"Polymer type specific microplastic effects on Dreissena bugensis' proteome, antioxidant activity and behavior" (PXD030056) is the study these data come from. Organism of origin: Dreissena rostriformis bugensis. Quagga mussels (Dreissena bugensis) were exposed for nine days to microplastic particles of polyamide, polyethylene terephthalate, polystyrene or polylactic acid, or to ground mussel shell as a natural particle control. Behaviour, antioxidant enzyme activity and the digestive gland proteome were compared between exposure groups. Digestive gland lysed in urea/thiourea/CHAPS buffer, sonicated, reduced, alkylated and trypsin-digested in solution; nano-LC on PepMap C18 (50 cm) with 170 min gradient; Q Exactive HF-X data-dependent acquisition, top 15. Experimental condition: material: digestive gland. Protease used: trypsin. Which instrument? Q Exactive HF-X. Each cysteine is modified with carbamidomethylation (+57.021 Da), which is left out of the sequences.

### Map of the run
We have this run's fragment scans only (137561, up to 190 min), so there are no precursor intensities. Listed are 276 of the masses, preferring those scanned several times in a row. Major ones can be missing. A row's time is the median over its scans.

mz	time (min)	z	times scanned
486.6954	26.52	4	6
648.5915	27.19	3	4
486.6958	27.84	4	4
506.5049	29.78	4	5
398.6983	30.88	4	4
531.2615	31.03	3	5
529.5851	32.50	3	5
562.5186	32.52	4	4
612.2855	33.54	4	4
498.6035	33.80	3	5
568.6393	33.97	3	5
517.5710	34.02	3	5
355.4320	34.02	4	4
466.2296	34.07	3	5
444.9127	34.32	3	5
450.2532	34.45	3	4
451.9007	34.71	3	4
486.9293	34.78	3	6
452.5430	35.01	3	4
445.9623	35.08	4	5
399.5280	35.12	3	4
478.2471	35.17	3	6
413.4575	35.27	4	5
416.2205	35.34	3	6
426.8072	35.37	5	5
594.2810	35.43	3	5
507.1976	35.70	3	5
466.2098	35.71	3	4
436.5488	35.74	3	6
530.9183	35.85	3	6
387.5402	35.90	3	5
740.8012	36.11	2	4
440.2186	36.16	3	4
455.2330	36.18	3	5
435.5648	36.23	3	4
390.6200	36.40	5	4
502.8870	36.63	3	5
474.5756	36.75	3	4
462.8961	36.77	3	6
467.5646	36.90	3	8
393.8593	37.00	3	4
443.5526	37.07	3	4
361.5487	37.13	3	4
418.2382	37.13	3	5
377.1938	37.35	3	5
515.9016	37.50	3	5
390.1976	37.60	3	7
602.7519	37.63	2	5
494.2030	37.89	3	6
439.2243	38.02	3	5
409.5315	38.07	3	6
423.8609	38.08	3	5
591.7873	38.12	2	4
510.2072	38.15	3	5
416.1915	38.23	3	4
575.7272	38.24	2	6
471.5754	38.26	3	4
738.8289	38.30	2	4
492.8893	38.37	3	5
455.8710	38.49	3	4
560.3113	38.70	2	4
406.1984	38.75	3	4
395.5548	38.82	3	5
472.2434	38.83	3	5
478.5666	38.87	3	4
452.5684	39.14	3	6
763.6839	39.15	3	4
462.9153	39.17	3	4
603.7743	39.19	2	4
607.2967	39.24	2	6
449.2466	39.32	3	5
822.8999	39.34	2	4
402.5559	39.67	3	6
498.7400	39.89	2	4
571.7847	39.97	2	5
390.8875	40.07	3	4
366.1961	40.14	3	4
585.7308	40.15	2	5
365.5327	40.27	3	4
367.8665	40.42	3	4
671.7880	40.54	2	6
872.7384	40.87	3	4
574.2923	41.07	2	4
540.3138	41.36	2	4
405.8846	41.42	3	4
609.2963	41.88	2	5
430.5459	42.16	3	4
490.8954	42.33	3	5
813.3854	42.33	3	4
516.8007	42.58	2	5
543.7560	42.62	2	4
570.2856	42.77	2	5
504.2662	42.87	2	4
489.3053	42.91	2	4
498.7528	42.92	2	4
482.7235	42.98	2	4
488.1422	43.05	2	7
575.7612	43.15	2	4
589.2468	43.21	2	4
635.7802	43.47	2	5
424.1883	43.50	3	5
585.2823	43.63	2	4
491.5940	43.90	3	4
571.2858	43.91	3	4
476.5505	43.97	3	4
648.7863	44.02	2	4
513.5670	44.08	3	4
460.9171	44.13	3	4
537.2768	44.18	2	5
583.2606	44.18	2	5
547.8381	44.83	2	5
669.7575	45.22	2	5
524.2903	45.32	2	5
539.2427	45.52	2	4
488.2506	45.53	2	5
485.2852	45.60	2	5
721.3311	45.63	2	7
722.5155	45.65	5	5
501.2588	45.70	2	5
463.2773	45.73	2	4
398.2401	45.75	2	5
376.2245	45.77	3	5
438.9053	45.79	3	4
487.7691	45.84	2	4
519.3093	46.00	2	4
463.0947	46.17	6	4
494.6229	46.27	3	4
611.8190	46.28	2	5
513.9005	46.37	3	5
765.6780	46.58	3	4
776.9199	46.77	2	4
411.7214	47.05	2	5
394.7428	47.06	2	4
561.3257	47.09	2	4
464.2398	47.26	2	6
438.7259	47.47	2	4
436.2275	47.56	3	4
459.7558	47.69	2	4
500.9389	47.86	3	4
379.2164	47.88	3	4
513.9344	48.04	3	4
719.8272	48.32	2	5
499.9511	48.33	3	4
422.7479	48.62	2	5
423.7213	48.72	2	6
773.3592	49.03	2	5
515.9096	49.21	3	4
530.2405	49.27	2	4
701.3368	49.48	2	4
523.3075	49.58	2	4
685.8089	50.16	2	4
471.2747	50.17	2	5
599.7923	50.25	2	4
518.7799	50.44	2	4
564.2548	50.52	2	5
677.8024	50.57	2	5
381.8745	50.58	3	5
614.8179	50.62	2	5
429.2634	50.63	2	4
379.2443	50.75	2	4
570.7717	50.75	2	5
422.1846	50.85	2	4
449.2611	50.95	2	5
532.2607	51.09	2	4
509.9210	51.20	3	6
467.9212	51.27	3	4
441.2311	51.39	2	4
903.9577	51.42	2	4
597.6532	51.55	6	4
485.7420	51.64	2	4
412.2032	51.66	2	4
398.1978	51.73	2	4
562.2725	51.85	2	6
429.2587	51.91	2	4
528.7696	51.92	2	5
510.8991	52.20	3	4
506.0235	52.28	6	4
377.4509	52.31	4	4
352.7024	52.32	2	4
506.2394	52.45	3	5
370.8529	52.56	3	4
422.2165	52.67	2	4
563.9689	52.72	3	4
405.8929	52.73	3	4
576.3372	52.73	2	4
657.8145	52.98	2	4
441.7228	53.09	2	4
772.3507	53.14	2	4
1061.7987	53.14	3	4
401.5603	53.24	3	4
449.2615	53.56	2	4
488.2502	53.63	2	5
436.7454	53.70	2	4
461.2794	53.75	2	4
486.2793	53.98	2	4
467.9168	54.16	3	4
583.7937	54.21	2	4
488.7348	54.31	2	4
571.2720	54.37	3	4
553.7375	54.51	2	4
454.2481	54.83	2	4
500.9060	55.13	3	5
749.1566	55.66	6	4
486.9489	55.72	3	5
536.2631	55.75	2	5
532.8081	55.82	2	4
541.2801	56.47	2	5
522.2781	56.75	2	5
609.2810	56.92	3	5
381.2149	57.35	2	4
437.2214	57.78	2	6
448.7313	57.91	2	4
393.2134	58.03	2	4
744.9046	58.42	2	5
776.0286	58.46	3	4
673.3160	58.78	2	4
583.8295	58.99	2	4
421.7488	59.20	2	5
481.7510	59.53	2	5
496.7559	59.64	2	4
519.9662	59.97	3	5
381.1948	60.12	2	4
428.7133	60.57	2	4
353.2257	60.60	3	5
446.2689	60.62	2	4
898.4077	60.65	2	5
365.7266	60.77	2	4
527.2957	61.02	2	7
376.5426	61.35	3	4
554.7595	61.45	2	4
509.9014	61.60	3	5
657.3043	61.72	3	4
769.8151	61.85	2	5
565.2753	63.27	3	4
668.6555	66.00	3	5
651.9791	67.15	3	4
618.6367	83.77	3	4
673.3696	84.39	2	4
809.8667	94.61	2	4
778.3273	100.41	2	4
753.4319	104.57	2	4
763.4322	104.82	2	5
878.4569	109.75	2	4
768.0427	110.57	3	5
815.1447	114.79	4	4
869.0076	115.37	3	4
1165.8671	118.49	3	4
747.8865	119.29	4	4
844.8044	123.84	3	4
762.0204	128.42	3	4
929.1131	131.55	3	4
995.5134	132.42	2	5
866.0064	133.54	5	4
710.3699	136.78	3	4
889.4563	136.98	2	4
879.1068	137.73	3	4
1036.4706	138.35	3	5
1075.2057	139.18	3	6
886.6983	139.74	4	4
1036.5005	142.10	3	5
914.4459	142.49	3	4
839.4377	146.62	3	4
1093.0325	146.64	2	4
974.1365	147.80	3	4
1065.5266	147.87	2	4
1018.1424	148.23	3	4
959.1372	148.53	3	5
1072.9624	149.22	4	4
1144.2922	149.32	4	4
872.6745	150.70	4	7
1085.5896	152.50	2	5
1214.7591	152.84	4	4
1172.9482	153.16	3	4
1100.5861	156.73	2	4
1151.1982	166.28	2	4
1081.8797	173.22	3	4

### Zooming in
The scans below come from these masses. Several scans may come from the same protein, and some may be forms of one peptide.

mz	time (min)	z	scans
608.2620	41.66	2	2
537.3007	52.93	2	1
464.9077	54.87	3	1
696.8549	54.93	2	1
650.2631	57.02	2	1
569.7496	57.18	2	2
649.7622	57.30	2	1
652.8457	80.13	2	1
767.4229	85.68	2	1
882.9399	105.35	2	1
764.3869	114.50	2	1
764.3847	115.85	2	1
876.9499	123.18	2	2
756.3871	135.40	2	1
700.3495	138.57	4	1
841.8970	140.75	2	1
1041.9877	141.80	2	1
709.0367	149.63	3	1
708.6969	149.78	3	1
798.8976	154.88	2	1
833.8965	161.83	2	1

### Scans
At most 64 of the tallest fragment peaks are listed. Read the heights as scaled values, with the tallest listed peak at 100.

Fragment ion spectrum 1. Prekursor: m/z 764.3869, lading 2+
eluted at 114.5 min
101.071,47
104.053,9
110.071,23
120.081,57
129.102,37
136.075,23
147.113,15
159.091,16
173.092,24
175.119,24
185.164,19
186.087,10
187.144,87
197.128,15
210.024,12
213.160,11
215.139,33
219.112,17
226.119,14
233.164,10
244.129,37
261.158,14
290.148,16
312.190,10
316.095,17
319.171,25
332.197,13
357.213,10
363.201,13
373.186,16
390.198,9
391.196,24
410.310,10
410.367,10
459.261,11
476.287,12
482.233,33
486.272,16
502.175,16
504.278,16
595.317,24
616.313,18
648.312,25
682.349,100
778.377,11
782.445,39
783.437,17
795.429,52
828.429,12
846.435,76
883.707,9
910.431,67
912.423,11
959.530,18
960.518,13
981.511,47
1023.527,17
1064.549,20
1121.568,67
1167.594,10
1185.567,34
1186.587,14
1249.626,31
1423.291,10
Putative peptide: TLQGM(ox)WLSLYGSR
Confidence in the match: almost certain, 99%
Protein: Enoyl-CoA delta isomerase 1, mitochondrial (DPMN_024506, A0A9D4LPG3, Dreissena polymorpha)
Fragment annotation:
y6 682.35
a2 187.14
y10-CH4SO 1121.57
y7 795.43
imm Q 101.07
y8 981.51
y10 1185.57
b2 215.14
y4 482.23
y11-CH4SO 1249.63
y3 319.17
y11-H2O++ 648.31
y5 595.32
y1 175.12
imm Y 136.08
y9-CH4SO 1064.55
imm W 159.09
b2-H2O 197.13
imm M 104.05

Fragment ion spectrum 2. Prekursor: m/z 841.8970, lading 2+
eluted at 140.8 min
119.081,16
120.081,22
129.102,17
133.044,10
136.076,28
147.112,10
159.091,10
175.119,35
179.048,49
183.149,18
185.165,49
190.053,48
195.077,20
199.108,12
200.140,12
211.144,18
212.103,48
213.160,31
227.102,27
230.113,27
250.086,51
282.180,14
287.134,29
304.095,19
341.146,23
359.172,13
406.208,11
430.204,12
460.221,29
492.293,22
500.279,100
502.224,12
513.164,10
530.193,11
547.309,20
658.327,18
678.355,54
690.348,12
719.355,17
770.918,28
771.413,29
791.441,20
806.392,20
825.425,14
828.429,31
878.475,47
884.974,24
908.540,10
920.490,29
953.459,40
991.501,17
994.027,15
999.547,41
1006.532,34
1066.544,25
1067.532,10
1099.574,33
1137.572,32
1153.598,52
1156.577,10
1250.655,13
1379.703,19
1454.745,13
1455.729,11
Putative peptide: (ac)-M(ox)NPEFQSIGEAFVR
Confidence in the match: almost certain, 99%
Protein: Nuclear transport factor 2 (DPMN_070507, A0A9D3Z0W5, Dreissena polymorpha)
Fragment annotation:
y6 678.36
y10 1153.60
b1 190.05
y8 878.48
y1 175.12
y9 1006.53
NPE internal 341.15
y4 492.29
imm F 120.08
y7 791.44
b2 304.10
y12 1379.70
y12++ 690.35
b4 530.19
b4-NH3 513.16

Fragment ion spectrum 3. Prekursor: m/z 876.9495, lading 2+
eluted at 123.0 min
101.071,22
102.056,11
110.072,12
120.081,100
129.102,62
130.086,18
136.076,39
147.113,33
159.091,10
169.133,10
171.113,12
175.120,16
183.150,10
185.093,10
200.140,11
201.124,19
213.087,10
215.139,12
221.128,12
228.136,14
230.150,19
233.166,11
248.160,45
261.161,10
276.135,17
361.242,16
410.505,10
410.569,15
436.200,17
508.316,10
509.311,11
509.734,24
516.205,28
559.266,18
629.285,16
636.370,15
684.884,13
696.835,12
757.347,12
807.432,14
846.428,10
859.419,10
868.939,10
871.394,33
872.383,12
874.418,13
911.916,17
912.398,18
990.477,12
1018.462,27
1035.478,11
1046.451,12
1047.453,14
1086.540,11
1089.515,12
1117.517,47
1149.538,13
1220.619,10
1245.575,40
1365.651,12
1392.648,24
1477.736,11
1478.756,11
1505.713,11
Putative peptide: RDEDIQNFVQFITK
Confidence in the match: almost certain, 99%
Protein: Enoyl-CoA delta isomerase 1, mitochondrial (DPMN_024506, A0A9D4LPG3, Dreissena polymorpha)
Fragment annotation:
imm F 120.08
y1-H2O 129.10
b9 1117.52
y2 248.16
b10 1245.58
y1 147.11
b7 871.39
b4 516.21
b8 1018.46
b8++ 509.73
b11 1392.65
imm Q 101.07
y2-H2O 230.15
b9++ 559.27
y1-NH3 130.09
QF internal 276.14
b7++ 436.20
b5 629.29
y3 361.24
y5 636.37
VQ internal 228.14
b6 757.35
b11++ 696.84
IT internal 215.14
imm E 102.06
b12 1505.71
FI-CO internal 233.17
a12 1477.74
VQ-CO internal 200.14
FI internal 261.16
y4 508.32

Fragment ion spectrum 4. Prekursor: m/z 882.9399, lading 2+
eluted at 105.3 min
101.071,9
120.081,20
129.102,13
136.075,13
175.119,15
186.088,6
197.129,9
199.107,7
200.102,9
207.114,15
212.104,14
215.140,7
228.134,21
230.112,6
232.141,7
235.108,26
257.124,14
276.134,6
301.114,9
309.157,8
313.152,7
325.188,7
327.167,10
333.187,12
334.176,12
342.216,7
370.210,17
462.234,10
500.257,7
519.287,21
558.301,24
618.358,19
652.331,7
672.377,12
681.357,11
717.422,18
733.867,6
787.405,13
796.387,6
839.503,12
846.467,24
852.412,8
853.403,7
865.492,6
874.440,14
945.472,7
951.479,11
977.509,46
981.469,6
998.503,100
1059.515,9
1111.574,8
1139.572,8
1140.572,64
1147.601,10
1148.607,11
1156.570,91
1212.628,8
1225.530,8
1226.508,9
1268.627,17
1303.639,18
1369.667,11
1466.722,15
Putative peptide: SFVQFPNASDANAALGR
Confidence in the match: almost certain, 99%
Protein: Uncharacterized protein (DPMN_002014, A0A9D4RTF1, Dreissena polymorpha)
Fragment annotation:
y12 1156.57
b2 235.11
imm F 120.08
y13 1303.64
NAAL internal 370.21
a2 207.11
y1 175.12
y9 874.44
ANA internal 257.12
y8 787.41
y7 672.38
b3 334.18
b4 462.23
imm Q 101.07
y11 1059.52
y2 232.14
y10 945.47
y13++ 652.33
Probable second peptide in the scan: ANDPTQYMEVVSVASR (2+), giving b2 186.09, b3 301.11, y3 333.19, y5 519.29, y6 618.36, y7 717.42, y8 846.47, y9 977.51, y10 1140.57, y11 1268.63, y13 1466.72

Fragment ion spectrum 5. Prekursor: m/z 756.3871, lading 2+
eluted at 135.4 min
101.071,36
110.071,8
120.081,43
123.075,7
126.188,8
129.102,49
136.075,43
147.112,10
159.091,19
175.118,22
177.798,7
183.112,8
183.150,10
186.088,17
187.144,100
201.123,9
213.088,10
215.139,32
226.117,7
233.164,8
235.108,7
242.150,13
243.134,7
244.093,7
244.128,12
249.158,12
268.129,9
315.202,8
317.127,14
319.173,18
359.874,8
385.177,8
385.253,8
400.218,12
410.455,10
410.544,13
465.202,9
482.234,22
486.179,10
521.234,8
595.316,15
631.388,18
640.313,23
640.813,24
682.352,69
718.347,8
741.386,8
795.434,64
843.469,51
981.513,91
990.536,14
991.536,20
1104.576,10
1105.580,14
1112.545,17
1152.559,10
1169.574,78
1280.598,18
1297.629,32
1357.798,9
Relative to scan 1, this peptide measures about 16.00 Da lighter. The peaks in common include that scan's b2, y1, y3, y4, y5, y6, y7 and y8. Moved by the same mass: that scan's y10 to 1169.57.
Putative peptide: TLQGMWLSLYGSR
Confidence in the match: almost certain, 99%
Protein: Enoyl-CoA delta isomerase 1, mitochondrial (DPMN_024506, A0A9D4LPG3, Dreissena polymorpha)
Fragment annotation:
a2 187.14
y8 981.51
y10 1169.57
y6 682.35
y7 795.43
imm Y 136.08
imm Q 101.07
y11 1297.63
b2 215.14
y11-NH3++ 640.81
y11-H2O++ 640.31
y1 175.12
y4 482.23
imm W 159.09
y3 319.17
y11-NH3 1280.60
y9 1112.55
QG internal 186.09
y5 595.32
QGM internal 317.13
LQ internal 242.15
b4 400.22
LS internal 201.12
a3 315.20
LS-H2O internal 183.11

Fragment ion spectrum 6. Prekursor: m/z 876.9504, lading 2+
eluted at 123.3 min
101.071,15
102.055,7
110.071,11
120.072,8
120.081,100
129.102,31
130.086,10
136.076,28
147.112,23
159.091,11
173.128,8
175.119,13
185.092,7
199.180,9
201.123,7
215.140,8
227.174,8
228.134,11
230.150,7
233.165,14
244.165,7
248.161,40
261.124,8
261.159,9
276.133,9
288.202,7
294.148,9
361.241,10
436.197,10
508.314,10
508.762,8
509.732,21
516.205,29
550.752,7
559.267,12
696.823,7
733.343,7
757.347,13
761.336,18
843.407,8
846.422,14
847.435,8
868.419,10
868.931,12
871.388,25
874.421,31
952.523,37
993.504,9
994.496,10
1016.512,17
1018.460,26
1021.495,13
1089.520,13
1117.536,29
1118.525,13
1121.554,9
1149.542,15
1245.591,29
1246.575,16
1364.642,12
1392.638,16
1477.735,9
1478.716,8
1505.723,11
The same precursor as scan 3 and at about the same time. The peaks in common include that scan's b10, b11, b11++, b12, y1, y2, y3 and y4.
Putative peptide: RDEDIQNFVQFITK
Confidence in the match: almost certain, 99%
Protein: Enoyl-CoA delta isomerase 1, mitochondrial (DPMN_024506, A0A9D4LPG3, Dreissena polymorpha)
Fragment annotation:
imm F 120.08
y2 248.16
y1-H2O 129.10
b10 1245.59
b4 516.21
b9 1117.54
b8 1018.46
b7 871.39
y1 147.11
b8++ 509.73
b11 1392.64
imm Q 101.07
FI-CO internal 233.17
b6 757.35
b9++ 559.27
b12 1505.72
VQ internal 228.13
y1-NH3 130.09
precursor-NH3++ 868.42
y4 508.31
y3 361.24
b7++ 436.20
a12 1477.74
QF internal 276.13
FI internal 261.16
IT internal 215.14
y2-H2O 230.15
b9-NH3++ 550.75
imm E 102.06
b11++ 696.82

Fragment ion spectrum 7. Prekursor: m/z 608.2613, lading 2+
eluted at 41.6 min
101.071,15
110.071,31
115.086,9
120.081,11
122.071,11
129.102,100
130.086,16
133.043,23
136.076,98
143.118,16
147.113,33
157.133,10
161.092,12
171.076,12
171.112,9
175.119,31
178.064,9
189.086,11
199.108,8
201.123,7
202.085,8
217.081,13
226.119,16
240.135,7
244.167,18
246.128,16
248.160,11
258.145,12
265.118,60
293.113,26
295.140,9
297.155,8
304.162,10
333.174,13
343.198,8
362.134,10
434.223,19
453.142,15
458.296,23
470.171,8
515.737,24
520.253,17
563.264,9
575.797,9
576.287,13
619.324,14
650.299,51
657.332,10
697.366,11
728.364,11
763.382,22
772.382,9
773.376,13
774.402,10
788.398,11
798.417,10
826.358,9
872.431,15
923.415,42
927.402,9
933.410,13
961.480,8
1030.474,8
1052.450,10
Putative peptide: YECISETGEK
Confidence in the match: almost certain, 99%
Protein: Uncharacterized protein (DPMN_002014, A0A9D4RTF1, Dreissena polymorpha)
Fragment annotation:
y1-H2O 129.10
imm Y 136.08
a2 265.12
y6 650.30
y8 923.42
y1 147.11
b2 293.11
imm C(cam) 133.04
y7 763.38
y4 434.22
y1-NH3 130.09
b3 453.14
y3 333.17
y2-H2O 258.15
y9 1052.45
y5 563.26

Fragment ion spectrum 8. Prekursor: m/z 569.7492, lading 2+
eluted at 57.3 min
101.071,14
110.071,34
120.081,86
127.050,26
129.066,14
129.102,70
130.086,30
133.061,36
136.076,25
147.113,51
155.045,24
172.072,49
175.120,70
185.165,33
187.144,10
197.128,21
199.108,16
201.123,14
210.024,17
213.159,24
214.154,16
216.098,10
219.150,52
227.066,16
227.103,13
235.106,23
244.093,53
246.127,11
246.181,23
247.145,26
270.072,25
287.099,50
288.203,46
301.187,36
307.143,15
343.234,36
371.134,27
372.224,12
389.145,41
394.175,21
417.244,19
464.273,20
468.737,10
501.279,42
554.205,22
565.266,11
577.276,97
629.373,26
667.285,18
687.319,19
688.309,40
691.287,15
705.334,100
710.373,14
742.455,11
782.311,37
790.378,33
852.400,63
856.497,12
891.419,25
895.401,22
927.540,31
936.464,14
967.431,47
Putative peptide: DQIDLCSCK
Confidence in the match: highly likely, 90%
Protein: Autophagy-related protein 27 (DPMN_062110, A0A9D4C966, Dreissena polymorpha)
Fragment annotation:
y1-H2O 129.10
b2 244.09
y1 147.11
y6 782.31
y1-NH3 130.09
y4 554.21
y7 895.40
y3 394.18
y5 667.29
b2-NH3 227.07
y2 307.14
imm Q 101.07
a2 216.10

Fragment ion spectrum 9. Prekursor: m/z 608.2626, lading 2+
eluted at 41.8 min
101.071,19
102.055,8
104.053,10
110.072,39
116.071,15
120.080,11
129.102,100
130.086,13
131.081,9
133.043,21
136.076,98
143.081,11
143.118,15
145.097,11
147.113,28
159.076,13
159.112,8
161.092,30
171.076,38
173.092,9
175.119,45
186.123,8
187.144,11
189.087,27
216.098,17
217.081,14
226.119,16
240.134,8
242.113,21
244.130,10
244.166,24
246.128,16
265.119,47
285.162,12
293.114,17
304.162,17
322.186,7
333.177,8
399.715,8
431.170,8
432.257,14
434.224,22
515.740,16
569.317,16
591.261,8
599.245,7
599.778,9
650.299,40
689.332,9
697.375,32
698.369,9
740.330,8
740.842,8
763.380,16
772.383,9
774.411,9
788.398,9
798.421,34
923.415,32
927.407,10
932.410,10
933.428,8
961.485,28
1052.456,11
The same precursor as scan 7 and at about the same time. Recurring here: that scan's b2, y1, y3, y4, y6, y7, y8 and y9.
Putative peptide: YECISETGEK
Confidence in the match: almost certain, 99%
Protein: Uncharacterized protein (DPMN_002014, A0A9D4RTF1, Dreissena polymorpha)
Fragment annotation:
y1-H2O 129.10
imm Y 136.08
a2 265.12
y6 650.30
y8 923.42
y1 147.11
y4 434.22
imm C(cam) 133.04
b2 293.11
y7 763.38
y1-NH3 130.09
y9 1052.46
imm E 102.06
y3 333.18
Probable second peptide in the scan: TSATGGVDKM(ox)TDASQYTGAHKER (4+), giving y1 175.12, b2 189.09, y2 304.16, y3 432.26, y4 569.32, y6 697.38, y7 798.42, y8 961.49

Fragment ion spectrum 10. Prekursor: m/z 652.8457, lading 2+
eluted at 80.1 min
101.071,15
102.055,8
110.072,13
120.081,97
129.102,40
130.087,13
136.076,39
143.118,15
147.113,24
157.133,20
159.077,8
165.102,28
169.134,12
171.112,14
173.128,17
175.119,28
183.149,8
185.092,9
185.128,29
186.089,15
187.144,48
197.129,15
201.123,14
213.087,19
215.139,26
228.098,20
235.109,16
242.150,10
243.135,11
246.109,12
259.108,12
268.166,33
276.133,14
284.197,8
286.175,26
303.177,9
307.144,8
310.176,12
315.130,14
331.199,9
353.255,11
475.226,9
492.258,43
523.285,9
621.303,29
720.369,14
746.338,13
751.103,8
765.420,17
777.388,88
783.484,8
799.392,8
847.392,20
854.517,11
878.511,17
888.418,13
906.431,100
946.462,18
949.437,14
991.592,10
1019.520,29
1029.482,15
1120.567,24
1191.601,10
Putative peptide: LATIEGVEGPYR
Confidence in the match: almost certain, 99%
Protein: Uncharacterized protein (DPMN_002014, A0A9D4RTF1, Dreissena polymorpha)
Fragment annotation:
y8 906.43
y7 777.39
TI-CO internal 187.14
y4 492.26
imm Y 136.08
b3-H2O 268.17
y5 621.30
b2 185.13
y9 1019.52
y1 175.12
TI internal 215.14
b3 286.18
y10 1120.57
a2 157.13
TI-H2O internal 197.13
y6 720.37
y8-H2O 888.42
IE internal 243.14
y11 1191.60
y4-NH3 475.23
imm E 102.06

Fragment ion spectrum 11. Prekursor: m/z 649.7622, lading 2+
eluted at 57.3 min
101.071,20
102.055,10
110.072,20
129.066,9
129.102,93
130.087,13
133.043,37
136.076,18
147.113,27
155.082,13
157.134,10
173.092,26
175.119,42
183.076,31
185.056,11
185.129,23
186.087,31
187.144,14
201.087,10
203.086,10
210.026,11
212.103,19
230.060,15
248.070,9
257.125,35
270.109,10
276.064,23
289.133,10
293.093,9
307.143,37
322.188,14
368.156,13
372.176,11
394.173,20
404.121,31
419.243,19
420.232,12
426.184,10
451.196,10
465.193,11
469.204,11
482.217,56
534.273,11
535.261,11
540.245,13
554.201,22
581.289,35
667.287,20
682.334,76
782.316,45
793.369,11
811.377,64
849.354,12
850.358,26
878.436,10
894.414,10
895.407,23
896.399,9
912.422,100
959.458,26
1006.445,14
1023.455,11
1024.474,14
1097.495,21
Against scan 8, this peptide measures about 160.03 Da heavier. The peaks in common include scan 8's y1, y2, y3, y4, y5, y6 and y7. Shifted by that mass: scan 8's b2 to 404.12 (b3 here).
Putative peptide: CDQIDLCSCK
Confidence in the match: almost certain, 99%
Protein: Autophagy-related protein 27 (DPMN_062110, A0A9D4C966, Dreissena polymorpha)
Fragment annotation:
y1-H2O 129.10
y6 782.32
a1 133.04
y2 307.14
b3 404.12
y1 147.11
b2 276.06
y7 895.41
y4 554.20
y3 394.17
imm Q 101.07
y5 667.29
y1-NH3 130.09
y8 1023.46
y2-H2O 289.13
a2 248.07

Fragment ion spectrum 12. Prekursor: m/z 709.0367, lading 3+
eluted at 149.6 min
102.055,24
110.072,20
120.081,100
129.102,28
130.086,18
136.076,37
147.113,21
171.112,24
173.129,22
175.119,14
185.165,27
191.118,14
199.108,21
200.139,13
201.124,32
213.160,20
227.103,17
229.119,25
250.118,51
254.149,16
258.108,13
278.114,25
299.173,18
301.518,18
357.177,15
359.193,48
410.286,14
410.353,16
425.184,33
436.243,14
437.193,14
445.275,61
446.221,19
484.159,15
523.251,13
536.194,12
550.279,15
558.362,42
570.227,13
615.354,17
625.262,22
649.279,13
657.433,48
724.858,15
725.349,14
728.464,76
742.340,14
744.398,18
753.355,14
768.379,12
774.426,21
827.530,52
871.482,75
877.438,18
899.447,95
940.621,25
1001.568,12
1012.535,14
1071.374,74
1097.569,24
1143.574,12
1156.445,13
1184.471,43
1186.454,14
Putative peptide: ADCHPMMNGGILVAVLGQLK as its M+1 isotope
Confidence in the match: highly likely, 90%
Protein: Nuclear transport factor 2 (DPMN_070507, A0A9D3Z0W5, Dreissena polymorpha)
Fragment annotation:
y7 728.46
b10 1071.37
y4 445.28
y8 827.53
y6 657.43
b11 1184.47
y5 558.36
y1-H2O 129.10
y9 940.62
y1 147.11
imm H 110.07
y1-NH3 130.09
LGQ internal 299.17
b4 484.16
b12++ 649.28
b10++ 536.19

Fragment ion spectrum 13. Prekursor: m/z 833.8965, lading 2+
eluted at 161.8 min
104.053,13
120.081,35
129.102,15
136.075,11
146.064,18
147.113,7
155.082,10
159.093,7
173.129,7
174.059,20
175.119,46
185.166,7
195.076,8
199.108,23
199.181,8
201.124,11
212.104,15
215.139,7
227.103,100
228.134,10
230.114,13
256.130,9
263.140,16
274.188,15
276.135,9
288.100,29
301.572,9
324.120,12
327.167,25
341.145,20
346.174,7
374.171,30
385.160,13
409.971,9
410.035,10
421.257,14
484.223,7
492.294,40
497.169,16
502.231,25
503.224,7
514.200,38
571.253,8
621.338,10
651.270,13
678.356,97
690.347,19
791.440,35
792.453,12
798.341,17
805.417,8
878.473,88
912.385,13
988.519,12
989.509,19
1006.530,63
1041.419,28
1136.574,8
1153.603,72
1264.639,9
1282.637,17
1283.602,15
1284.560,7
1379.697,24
Against scan 2, this peptide measures about 16.00 Da lighter. Recurring here: scan 2's y4, y6, y7, y8, y9, y10, y12 and y12++. Shifted by that mass: scan 2's b2 to 288.10, b4 to 514.20.
Putative peptide: (ac)-MNPEFQSIGEAFVR
Confidence in the match: almost certain, 99%
Protein: Nuclear transport factor 2 (DPMN_070507, A0A9D3Z0W5, Dreissena polymorpha)
Fragment annotation:
PE internal 227.10
y6 678.36
y8 878.47
y10 1153.60
y9 1006.53
y1 175.12
y4 492.29
b4 514.20
imm F 120.08
y7 791.44
PEF internal 374.17
b2 288.10
PEFQ internal 502.23
y12 1379.70
PE-CO internal 199.11
b1 174.06
NPE internal 341.15
y12++ 690.35
y9-NH3 989.51
a1 146.06
y11 1282.64
b4-NH3 497.17
NP internal 212.10
y2 274.19
y3 421.26
b3 385.16
imm M 104.05
y9-H2O 988.52
SI internal 201.12
y5 621.34
FQ internal 276.14
y11-H2O 1264.64
y10-NH3 1136.57
SI-CO internal 173.13

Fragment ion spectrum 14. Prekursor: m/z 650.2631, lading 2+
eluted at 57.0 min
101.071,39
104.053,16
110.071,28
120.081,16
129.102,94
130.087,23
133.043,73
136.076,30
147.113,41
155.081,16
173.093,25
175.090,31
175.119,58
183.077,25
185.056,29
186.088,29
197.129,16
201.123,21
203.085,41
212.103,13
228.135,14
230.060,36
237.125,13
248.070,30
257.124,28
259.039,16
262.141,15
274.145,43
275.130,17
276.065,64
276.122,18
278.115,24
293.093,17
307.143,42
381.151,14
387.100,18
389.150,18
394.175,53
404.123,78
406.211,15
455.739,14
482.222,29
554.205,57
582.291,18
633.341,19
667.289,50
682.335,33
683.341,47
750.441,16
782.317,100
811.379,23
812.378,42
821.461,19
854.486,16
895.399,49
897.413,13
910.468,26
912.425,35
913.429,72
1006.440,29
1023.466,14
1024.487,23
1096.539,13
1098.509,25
Putative peptide: CDQIDLCSCK as its M+1 isotope
Confidence in the match: almost certain, 99%
Protein: Autophagy-related protein 27 (DPMN_062110, A0A9D4C966, Dreissena polymorpha)
Fragment annotation:
y6 782.32
y1-H2O 129.10
b3 404.12
a1 133.04
b2 276.07
y4 554.21
y3 394.18
y5 667.29
y7 895.40
y2 307.14
y1 147.11
imm Q 101.07
a2 248.07
y8-NH3 1006.44
y1-NH3 130.09
DLC internal 389.15
b3-NH3 387.10
y8 1023.47

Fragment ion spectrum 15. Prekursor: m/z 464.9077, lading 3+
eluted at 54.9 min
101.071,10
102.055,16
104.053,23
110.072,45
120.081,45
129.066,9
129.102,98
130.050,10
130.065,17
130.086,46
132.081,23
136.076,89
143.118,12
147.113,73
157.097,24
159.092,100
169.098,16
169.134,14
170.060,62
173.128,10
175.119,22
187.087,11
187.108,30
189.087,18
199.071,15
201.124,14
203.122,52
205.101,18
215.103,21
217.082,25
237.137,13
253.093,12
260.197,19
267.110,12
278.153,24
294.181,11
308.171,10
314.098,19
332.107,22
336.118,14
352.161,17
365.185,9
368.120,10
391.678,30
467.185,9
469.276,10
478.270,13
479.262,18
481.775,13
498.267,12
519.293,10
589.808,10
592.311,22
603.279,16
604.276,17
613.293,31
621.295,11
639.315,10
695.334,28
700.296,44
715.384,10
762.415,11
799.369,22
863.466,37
Putative peptide: VDTDVDM(ox)INKVK
Confidence in the match: highly likely, 90%
Protein: Uncharacterized protein (DPMN_130132, A0A9D4H627, Dreissena polymorpha)
Fragment annotation:
y1-H2O 129.10
y1 147.11
y1-NH3 130.09
y7 863.47
a2 187.11
imm M 104.05
b2 215.10
y8++ 481.78
y10++ 589.81

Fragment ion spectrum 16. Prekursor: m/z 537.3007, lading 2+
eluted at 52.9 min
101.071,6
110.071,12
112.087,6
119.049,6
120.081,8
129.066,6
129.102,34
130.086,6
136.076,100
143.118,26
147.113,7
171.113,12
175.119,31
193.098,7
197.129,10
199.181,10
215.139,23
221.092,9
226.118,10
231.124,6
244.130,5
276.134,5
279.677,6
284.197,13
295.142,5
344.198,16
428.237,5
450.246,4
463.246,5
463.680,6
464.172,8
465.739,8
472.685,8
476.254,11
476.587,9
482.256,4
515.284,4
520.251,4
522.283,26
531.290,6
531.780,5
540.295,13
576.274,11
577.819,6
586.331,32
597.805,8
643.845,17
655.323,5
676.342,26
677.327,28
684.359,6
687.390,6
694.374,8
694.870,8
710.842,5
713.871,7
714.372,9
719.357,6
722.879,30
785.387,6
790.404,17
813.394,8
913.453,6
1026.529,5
Putative peptide: GLILTSNNNK
Confidence in the match: almost certain, 99%
Protein: Enoyl-CoA delta isomerase 1, mitochondrial (DPMN_024506, A0A9D4LPG3, Dreissena polymorpha)
Fragment annotation:
y1-H2O 129.10
y6 677.33
a2 143.12
y7 790.40
b3 284.20
b2 171.11
y5 576.27
y1 147.11
y1-NH3 130.09
y2-NH3 244.13

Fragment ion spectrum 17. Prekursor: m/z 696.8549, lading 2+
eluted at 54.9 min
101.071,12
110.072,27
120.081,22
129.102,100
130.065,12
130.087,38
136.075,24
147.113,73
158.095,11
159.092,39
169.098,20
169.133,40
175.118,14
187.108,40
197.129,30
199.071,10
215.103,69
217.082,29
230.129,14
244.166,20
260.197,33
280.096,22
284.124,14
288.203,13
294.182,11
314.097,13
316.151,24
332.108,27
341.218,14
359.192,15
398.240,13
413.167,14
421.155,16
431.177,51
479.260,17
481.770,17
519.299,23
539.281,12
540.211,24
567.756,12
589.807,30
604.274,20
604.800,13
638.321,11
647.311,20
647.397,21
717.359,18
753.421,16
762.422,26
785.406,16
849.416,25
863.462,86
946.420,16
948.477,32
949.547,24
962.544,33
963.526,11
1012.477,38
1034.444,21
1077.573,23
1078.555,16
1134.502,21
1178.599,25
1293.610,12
The same neutral mass as scan 15, at another charge and at about the same time. The peaks in common include scan 15's b2, y1, y7, y8++ and y10++.
Putative peptide: VDTDVDM(ox)INKVK
Confidence in the match: almost certain, 99%
Protein: Uncharacterized protein (DPMN_130132, A0A9D4H627, Dreissena polymorpha)
Fragment annotation:
y1-H2O 129.10
y7 863.46
y1 147.11
b2 215.10
b4 431.18
a2 187.11
y1-NH3 130.09
y8 962.54
y10++ 589.81
DTD internal 332.11
y10 1178.60
b3 316.15
y9 1077.57
y11++ 647.31
y8++ 481.77
b4-H2O 413.17
DTD-H2O internal 314.10
y11 1293.61
y9++ 539.28
y11-H2O++ 638.32

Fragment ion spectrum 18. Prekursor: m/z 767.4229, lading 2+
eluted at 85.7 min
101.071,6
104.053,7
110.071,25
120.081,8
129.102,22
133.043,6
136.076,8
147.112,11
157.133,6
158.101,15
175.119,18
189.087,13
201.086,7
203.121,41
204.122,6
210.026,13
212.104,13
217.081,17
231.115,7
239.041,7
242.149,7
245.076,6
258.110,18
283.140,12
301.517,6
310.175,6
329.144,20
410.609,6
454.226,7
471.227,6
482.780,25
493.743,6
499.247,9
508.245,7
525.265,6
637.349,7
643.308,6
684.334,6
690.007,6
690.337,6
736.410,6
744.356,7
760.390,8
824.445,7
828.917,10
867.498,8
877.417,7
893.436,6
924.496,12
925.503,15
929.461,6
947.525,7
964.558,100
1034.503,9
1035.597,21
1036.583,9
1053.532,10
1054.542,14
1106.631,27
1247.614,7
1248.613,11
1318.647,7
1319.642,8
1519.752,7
Putative peptide: AGEAVAAPPLGPSLGAR
Confidence in the match: highly likely, 90%
Protein: Large ribosomal subunit protein uL11m (DPMN_093216, A0A9D4L3L4, Dreissena polymorpha)
Fragment annotation:
y10 964.56
y12 1106.63
y10++ 482.78
y11 1035.60
b4 329.14
y1 175.12
b3 258.11
b6 499.25
y9 867.50
AVA internal 242.15
y10-NH3 947.53
a2 101.07

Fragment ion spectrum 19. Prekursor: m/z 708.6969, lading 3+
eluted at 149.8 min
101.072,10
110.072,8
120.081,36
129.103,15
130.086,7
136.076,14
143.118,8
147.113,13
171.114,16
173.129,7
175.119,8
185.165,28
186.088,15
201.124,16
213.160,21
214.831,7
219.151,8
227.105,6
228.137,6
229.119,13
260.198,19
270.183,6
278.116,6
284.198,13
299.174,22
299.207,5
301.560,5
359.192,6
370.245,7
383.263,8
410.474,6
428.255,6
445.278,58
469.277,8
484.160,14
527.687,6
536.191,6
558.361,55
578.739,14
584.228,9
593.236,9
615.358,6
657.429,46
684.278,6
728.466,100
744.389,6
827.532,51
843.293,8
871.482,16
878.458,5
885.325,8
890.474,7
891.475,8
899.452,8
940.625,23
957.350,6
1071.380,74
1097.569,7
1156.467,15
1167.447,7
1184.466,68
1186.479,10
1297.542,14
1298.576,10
Putative peptide: ADCHPMMNGGILVAVLGQLK
Confidence in the match: almost certain, 99%
Protein: Nuclear transport factor 2 (DPMN_070507, A0A9D3Z0W5, Dreissena polymorpha)
Fragment annotation:
y7 728.47
b10 1071.38
b11 1184.47
y4 445.28
y5 558.36
y8 827.53
y6 657.43
LV-CO internal 185.17
y9 940.63
LGQ internal 299.17
LV internal 213.16
y2 260.20
GI internal 171.11
GQ internal 186.09
y1-H2O 129.10
a11 1156.47
b12 1297.54
b4 484.16
y1 147.11
GIL internal 284.20
imm Q 101.07
b11-NH3++ 584.23
imm H 110.07
GILV internal 383.26
GI-CO internal 143.12
b7 843.29
y3-H2O 370.25
b11-NH3 1167.45
y1-NH3 130.09
b10++ 536.19
b10-NH3++ 527.69
y4-NH3 428.26
VAV internal 270.18

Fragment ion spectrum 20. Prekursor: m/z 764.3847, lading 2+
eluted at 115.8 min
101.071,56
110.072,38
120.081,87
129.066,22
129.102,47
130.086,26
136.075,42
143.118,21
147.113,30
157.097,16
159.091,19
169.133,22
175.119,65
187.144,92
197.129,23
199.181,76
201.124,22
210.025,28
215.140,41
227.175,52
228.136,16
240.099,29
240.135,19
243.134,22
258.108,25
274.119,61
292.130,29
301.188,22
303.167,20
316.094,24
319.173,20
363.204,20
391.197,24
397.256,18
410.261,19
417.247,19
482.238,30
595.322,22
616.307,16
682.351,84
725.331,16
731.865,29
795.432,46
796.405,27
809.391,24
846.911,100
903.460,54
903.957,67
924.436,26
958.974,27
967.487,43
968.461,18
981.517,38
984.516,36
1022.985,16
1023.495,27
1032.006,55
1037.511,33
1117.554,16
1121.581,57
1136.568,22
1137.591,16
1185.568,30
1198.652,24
Same precursor as scan 1. The peaks in common include that scan's y1, y3, y4, y5, y6, y7, y8 and y10.
Putative peptide: TLQGM(ox)WLSLYGSR
Confidence in the match: almost certain, 99%
Protein: Enoyl-CoA delta isomerase 1, mitochondrial (DPMN_024506, A0A9D4LPG3, Dreissena polymorpha)
Fragment annotation:
a2 187.14
y6 682.35
y1 175.12
y10-CH4SO 1121.58
imm Q 101.07
y7 795.43
imm Y 136.08
b2 215.14
y8 981.52
y4 482.24
y10 1185.57
b2-H2O 197.13
y5 595.32
y3 319.17
imm W 159.09
Probable second peptide in the scan: GSFVVLDGETFEVK (2+), giving y1 147.11, b3 292.13, b4 391.20, y8 924.44, y9 1037.51

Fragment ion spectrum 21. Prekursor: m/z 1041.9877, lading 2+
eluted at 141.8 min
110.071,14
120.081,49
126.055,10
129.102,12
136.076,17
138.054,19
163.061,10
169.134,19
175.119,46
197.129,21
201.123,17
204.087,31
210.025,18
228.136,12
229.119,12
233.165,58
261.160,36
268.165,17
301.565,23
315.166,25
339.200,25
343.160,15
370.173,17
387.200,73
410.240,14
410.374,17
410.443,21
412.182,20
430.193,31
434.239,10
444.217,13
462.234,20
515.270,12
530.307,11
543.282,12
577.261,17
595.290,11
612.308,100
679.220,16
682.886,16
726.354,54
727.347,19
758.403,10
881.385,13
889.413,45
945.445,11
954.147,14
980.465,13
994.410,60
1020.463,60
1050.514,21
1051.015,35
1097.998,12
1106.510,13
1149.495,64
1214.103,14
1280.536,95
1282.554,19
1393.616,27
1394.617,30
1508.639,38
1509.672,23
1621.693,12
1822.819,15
Putative peptide: IFSGGLDIMEMYNPQPDR
Confidence in the match: almost certain, 99%
Protein: Enoyl-CoA delta isomerase 1, mitochondrial (DPMN_024506, A0A9D4LPG3, Dreissena polymorpha)
Fragment annotation:
y5 612.31
y10 1280.54
y3 387.20
y9 1149.50
y8 1020.46
a2 233.17
y6 726.35
imm F 120.08
y1 175.12
y7 889.41
y12 1508.64
b2 261.16
y11 iso1 1394.62
y11 1393.62
SGGL internal 315.17
b5 462.23
y3-NH3 370.17
LD-CO internal 201.12
imm Y 136.08
GGLD internal 343.16
y16 1822.82
b5-H2O 444.22
GGL internal 228.14
LD internal 229.12
y5-NH3 595.29
a5 434.24

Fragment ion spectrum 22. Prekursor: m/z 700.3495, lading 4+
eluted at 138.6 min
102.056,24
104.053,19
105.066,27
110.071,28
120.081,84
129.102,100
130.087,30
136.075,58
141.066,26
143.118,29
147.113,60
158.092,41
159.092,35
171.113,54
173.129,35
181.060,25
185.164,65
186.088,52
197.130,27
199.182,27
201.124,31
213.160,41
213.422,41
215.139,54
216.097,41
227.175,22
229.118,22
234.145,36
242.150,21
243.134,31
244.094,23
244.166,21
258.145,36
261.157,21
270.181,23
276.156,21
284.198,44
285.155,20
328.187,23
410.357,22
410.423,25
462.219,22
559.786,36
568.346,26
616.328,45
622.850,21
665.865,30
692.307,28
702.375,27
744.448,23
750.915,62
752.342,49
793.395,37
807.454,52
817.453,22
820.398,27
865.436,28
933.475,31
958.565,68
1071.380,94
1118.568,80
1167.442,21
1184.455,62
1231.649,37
Putative peptide: ADCHPMMNGGILVAVLGQLKTEGEEK as its M+1 isotope
Confidence in the match: highly likely, 90%
Protein: Nuclear transport factor 2 (DPMN_070507, A0A9D3Z0W5, Dreissena polymorpha)
Fragment annotation:
y1-H2O 129.10
b10 1071.38
y10 1118.57
y14++ 750.92
b11 1184.46
y1 147.11
y15++ 807.45
y11++ 616.33
GIL internal 284.20
y11 1231.65
y2-H2O 258.15
y10++ 559.79
y8 933.48
y12++ 665.87
y1-NH3 130.09
y6 692.31
imm H 110.07
y7 820.40
imm E 102.06
VAV internal 270.18
y4 462.22
y2 276.16
b11-NH3 1167.44
imm M 104.05

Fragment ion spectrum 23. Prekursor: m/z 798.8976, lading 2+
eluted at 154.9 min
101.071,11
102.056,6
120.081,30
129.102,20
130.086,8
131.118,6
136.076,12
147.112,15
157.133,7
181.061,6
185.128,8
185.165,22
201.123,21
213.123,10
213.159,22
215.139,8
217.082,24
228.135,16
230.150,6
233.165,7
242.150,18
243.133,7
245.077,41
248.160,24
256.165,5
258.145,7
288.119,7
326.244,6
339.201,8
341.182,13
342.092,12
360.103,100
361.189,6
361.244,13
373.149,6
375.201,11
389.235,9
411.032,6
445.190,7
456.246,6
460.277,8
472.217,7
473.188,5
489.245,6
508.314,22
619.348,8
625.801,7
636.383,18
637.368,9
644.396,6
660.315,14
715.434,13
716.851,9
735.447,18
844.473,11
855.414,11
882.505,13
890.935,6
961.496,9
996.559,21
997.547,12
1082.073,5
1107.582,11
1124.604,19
Relative to scan 3, the neutral mass is about 156.10 Da lighter. Recurring here: that scan's y1, y2, y3 and y4. Moved by the same mass: scan 3's b4 to 360.10 (b3 here), b5 to 473.19 (b4 here).
Putative peptide: DEDIQNFVQFITK
Confidence in the match: almost certain, 99%
Protein: Enoyl-CoA delta isomerase 1, mitochondrial (DPMN_024506, A0A9D4LPG3, Dreissena polymorpha)
Fragment annotation:
b3 360.10
b2 245.08
imm F 120.08
y2 248.16
a2 217.08
y4 508.31
y8 996.56
y1-H2O 129.10
y9 1124.60
IQ internal 242.15
y6 735.45
VQ internal 228.14
y1 147.11
y3 361.24
y7 882.51
b3-H2O 342.09
FVQ internal 375.20
imm Q 101.07
y9-NH3 1107.58
y1-NH3 130.09
IT internal 215.14
y10++ 619.35
a4 445.19
imm E 102.06
QNFV internal 489.25
y2-H2O 230.15
NFV internal 361.19
b4 473.19

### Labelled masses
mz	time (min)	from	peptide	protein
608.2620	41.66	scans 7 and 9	YECISETGEK	Uncharacterized protein (A0A9D4RTF1)
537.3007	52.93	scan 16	GLILTSNNNK	Enoyl-CoA delta isomerase 1, mitochondrial (A0A9D4LPG3)
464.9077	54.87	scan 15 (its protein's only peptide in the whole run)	VDTDVDM(ox)INKVK	Uncharacterized protein (A0A9D4H627) (rests on one peptide)
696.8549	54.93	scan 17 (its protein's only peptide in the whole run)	VDTDVDM(ox)INKVK	Uncharacterized protein (A0A9D4H627) (rests on one peptide)
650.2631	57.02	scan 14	CDQIDLCSCK as its M+1 isotope	Autophagy-related protein 27 (A0A9D4C966)
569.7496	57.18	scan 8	DQIDLCSCK	Autophagy-related protein 27 (A0A9D4C966)
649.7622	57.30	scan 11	CDQIDLCSCK	Autophagy-related protein 27 (A0A9D4C966)
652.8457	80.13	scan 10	LATIEGVEGPYR	Uncharacterized protein (A0A9D4RTF1)
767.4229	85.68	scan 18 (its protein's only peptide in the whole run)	AGEAVAAPPLGPSLGAR	Large ribosomal subunit protein uL11m (A0A9D4L3L4) (rests on one peptide)
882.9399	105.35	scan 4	SFVQFPNASDANAALGR	Uncharacterized protein (A0A9D4RTF1)
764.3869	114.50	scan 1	TLQGM(ox)WLSLYGSR	Enoyl-CoA delta isomerase 1, mitochondrial (A0A9D4LPG3)
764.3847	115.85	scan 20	TLQGM(ox)WLSLYGSR	Enoyl-CoA delta isomerase 1, mitochondrial (A0A9D4LPG3)
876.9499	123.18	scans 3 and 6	RDEDIQNFVQFITK	Enoyl-CoA delta isomerase 1, mitochondrial (A0A9D4LPG3)
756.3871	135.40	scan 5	TLQGMWLSLYGSR	Enoyl-CoA delta isomerase 1, mitochondrial (A0A9D4LPG3)
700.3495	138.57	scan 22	ADCHPMMNGGILVAVLGQLKTEGEEK as its M+1 isotope	Nuclear transport factor 2 (A0A9D3Z0W5)
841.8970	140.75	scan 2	(ac)-M(ox)NPEFQSIGEAFVR	Nuclear transport factor 2 (A0A9D3Z0W5)
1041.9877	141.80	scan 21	IFSGGLDIMEMYNPQPDR	Enoyl-CoA delta isomerase 1, mitochondrial (A0A9D4LPG3)
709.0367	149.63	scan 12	ADCHPMMNGGILVAVLGQLK as its M+1 isotope	Nuclear transport factor 2 (A0A9D3Z0W5)
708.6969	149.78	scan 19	ADCHPMMNGGILVAVLGQLK	Nuclear transport factor 2 (A0A9D3Z0W5)
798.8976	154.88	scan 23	DEDIQNFVQFITK	Enoyl-CoA delta isomerase 1, mitochondrial (A0A9D4LPG3)
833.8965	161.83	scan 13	(ac)-MNPEFQSIGEAFVR	Nuclear transport factor 2 (A0A9D3Z0W5)

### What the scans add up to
- Scans 1, 3, 5, 6, 16, 20, 21 and 23: 5 peptides of Enoyl-CoA delta isomerase 1, mitochondrial (DPMN_024506, A0A9D4LPG3, Dreissena polymorpha). These scans cover residues 81-108, 115-127 and 256-269 of its 289 residues.
- Scans 2, 12, 13, 19 and 22: 3 peptides of Nuclear transport factor 2 (DPMN_070507, A0A9D3Z0W5, Dreissena polymorpha). These scans cover residues 1-14 and 69-94 of its 125 residues.
- Scans 4, 7, 9 and 10: 3 peptides of Uncharacterized protein (DPMN_002014, A0A9D4RTF1, Dreissena polymorpha). These scans cover residues 221-237, 311-320 and 624-635 of its 766 residues.
- Scans 8, 11 and 14: 2 peptides of Autophagy-related protein 27 (DPMN_062110, A0A9D4C966, Dreissena polymorpha). These scans cover residues 48-57 of its 280 residues.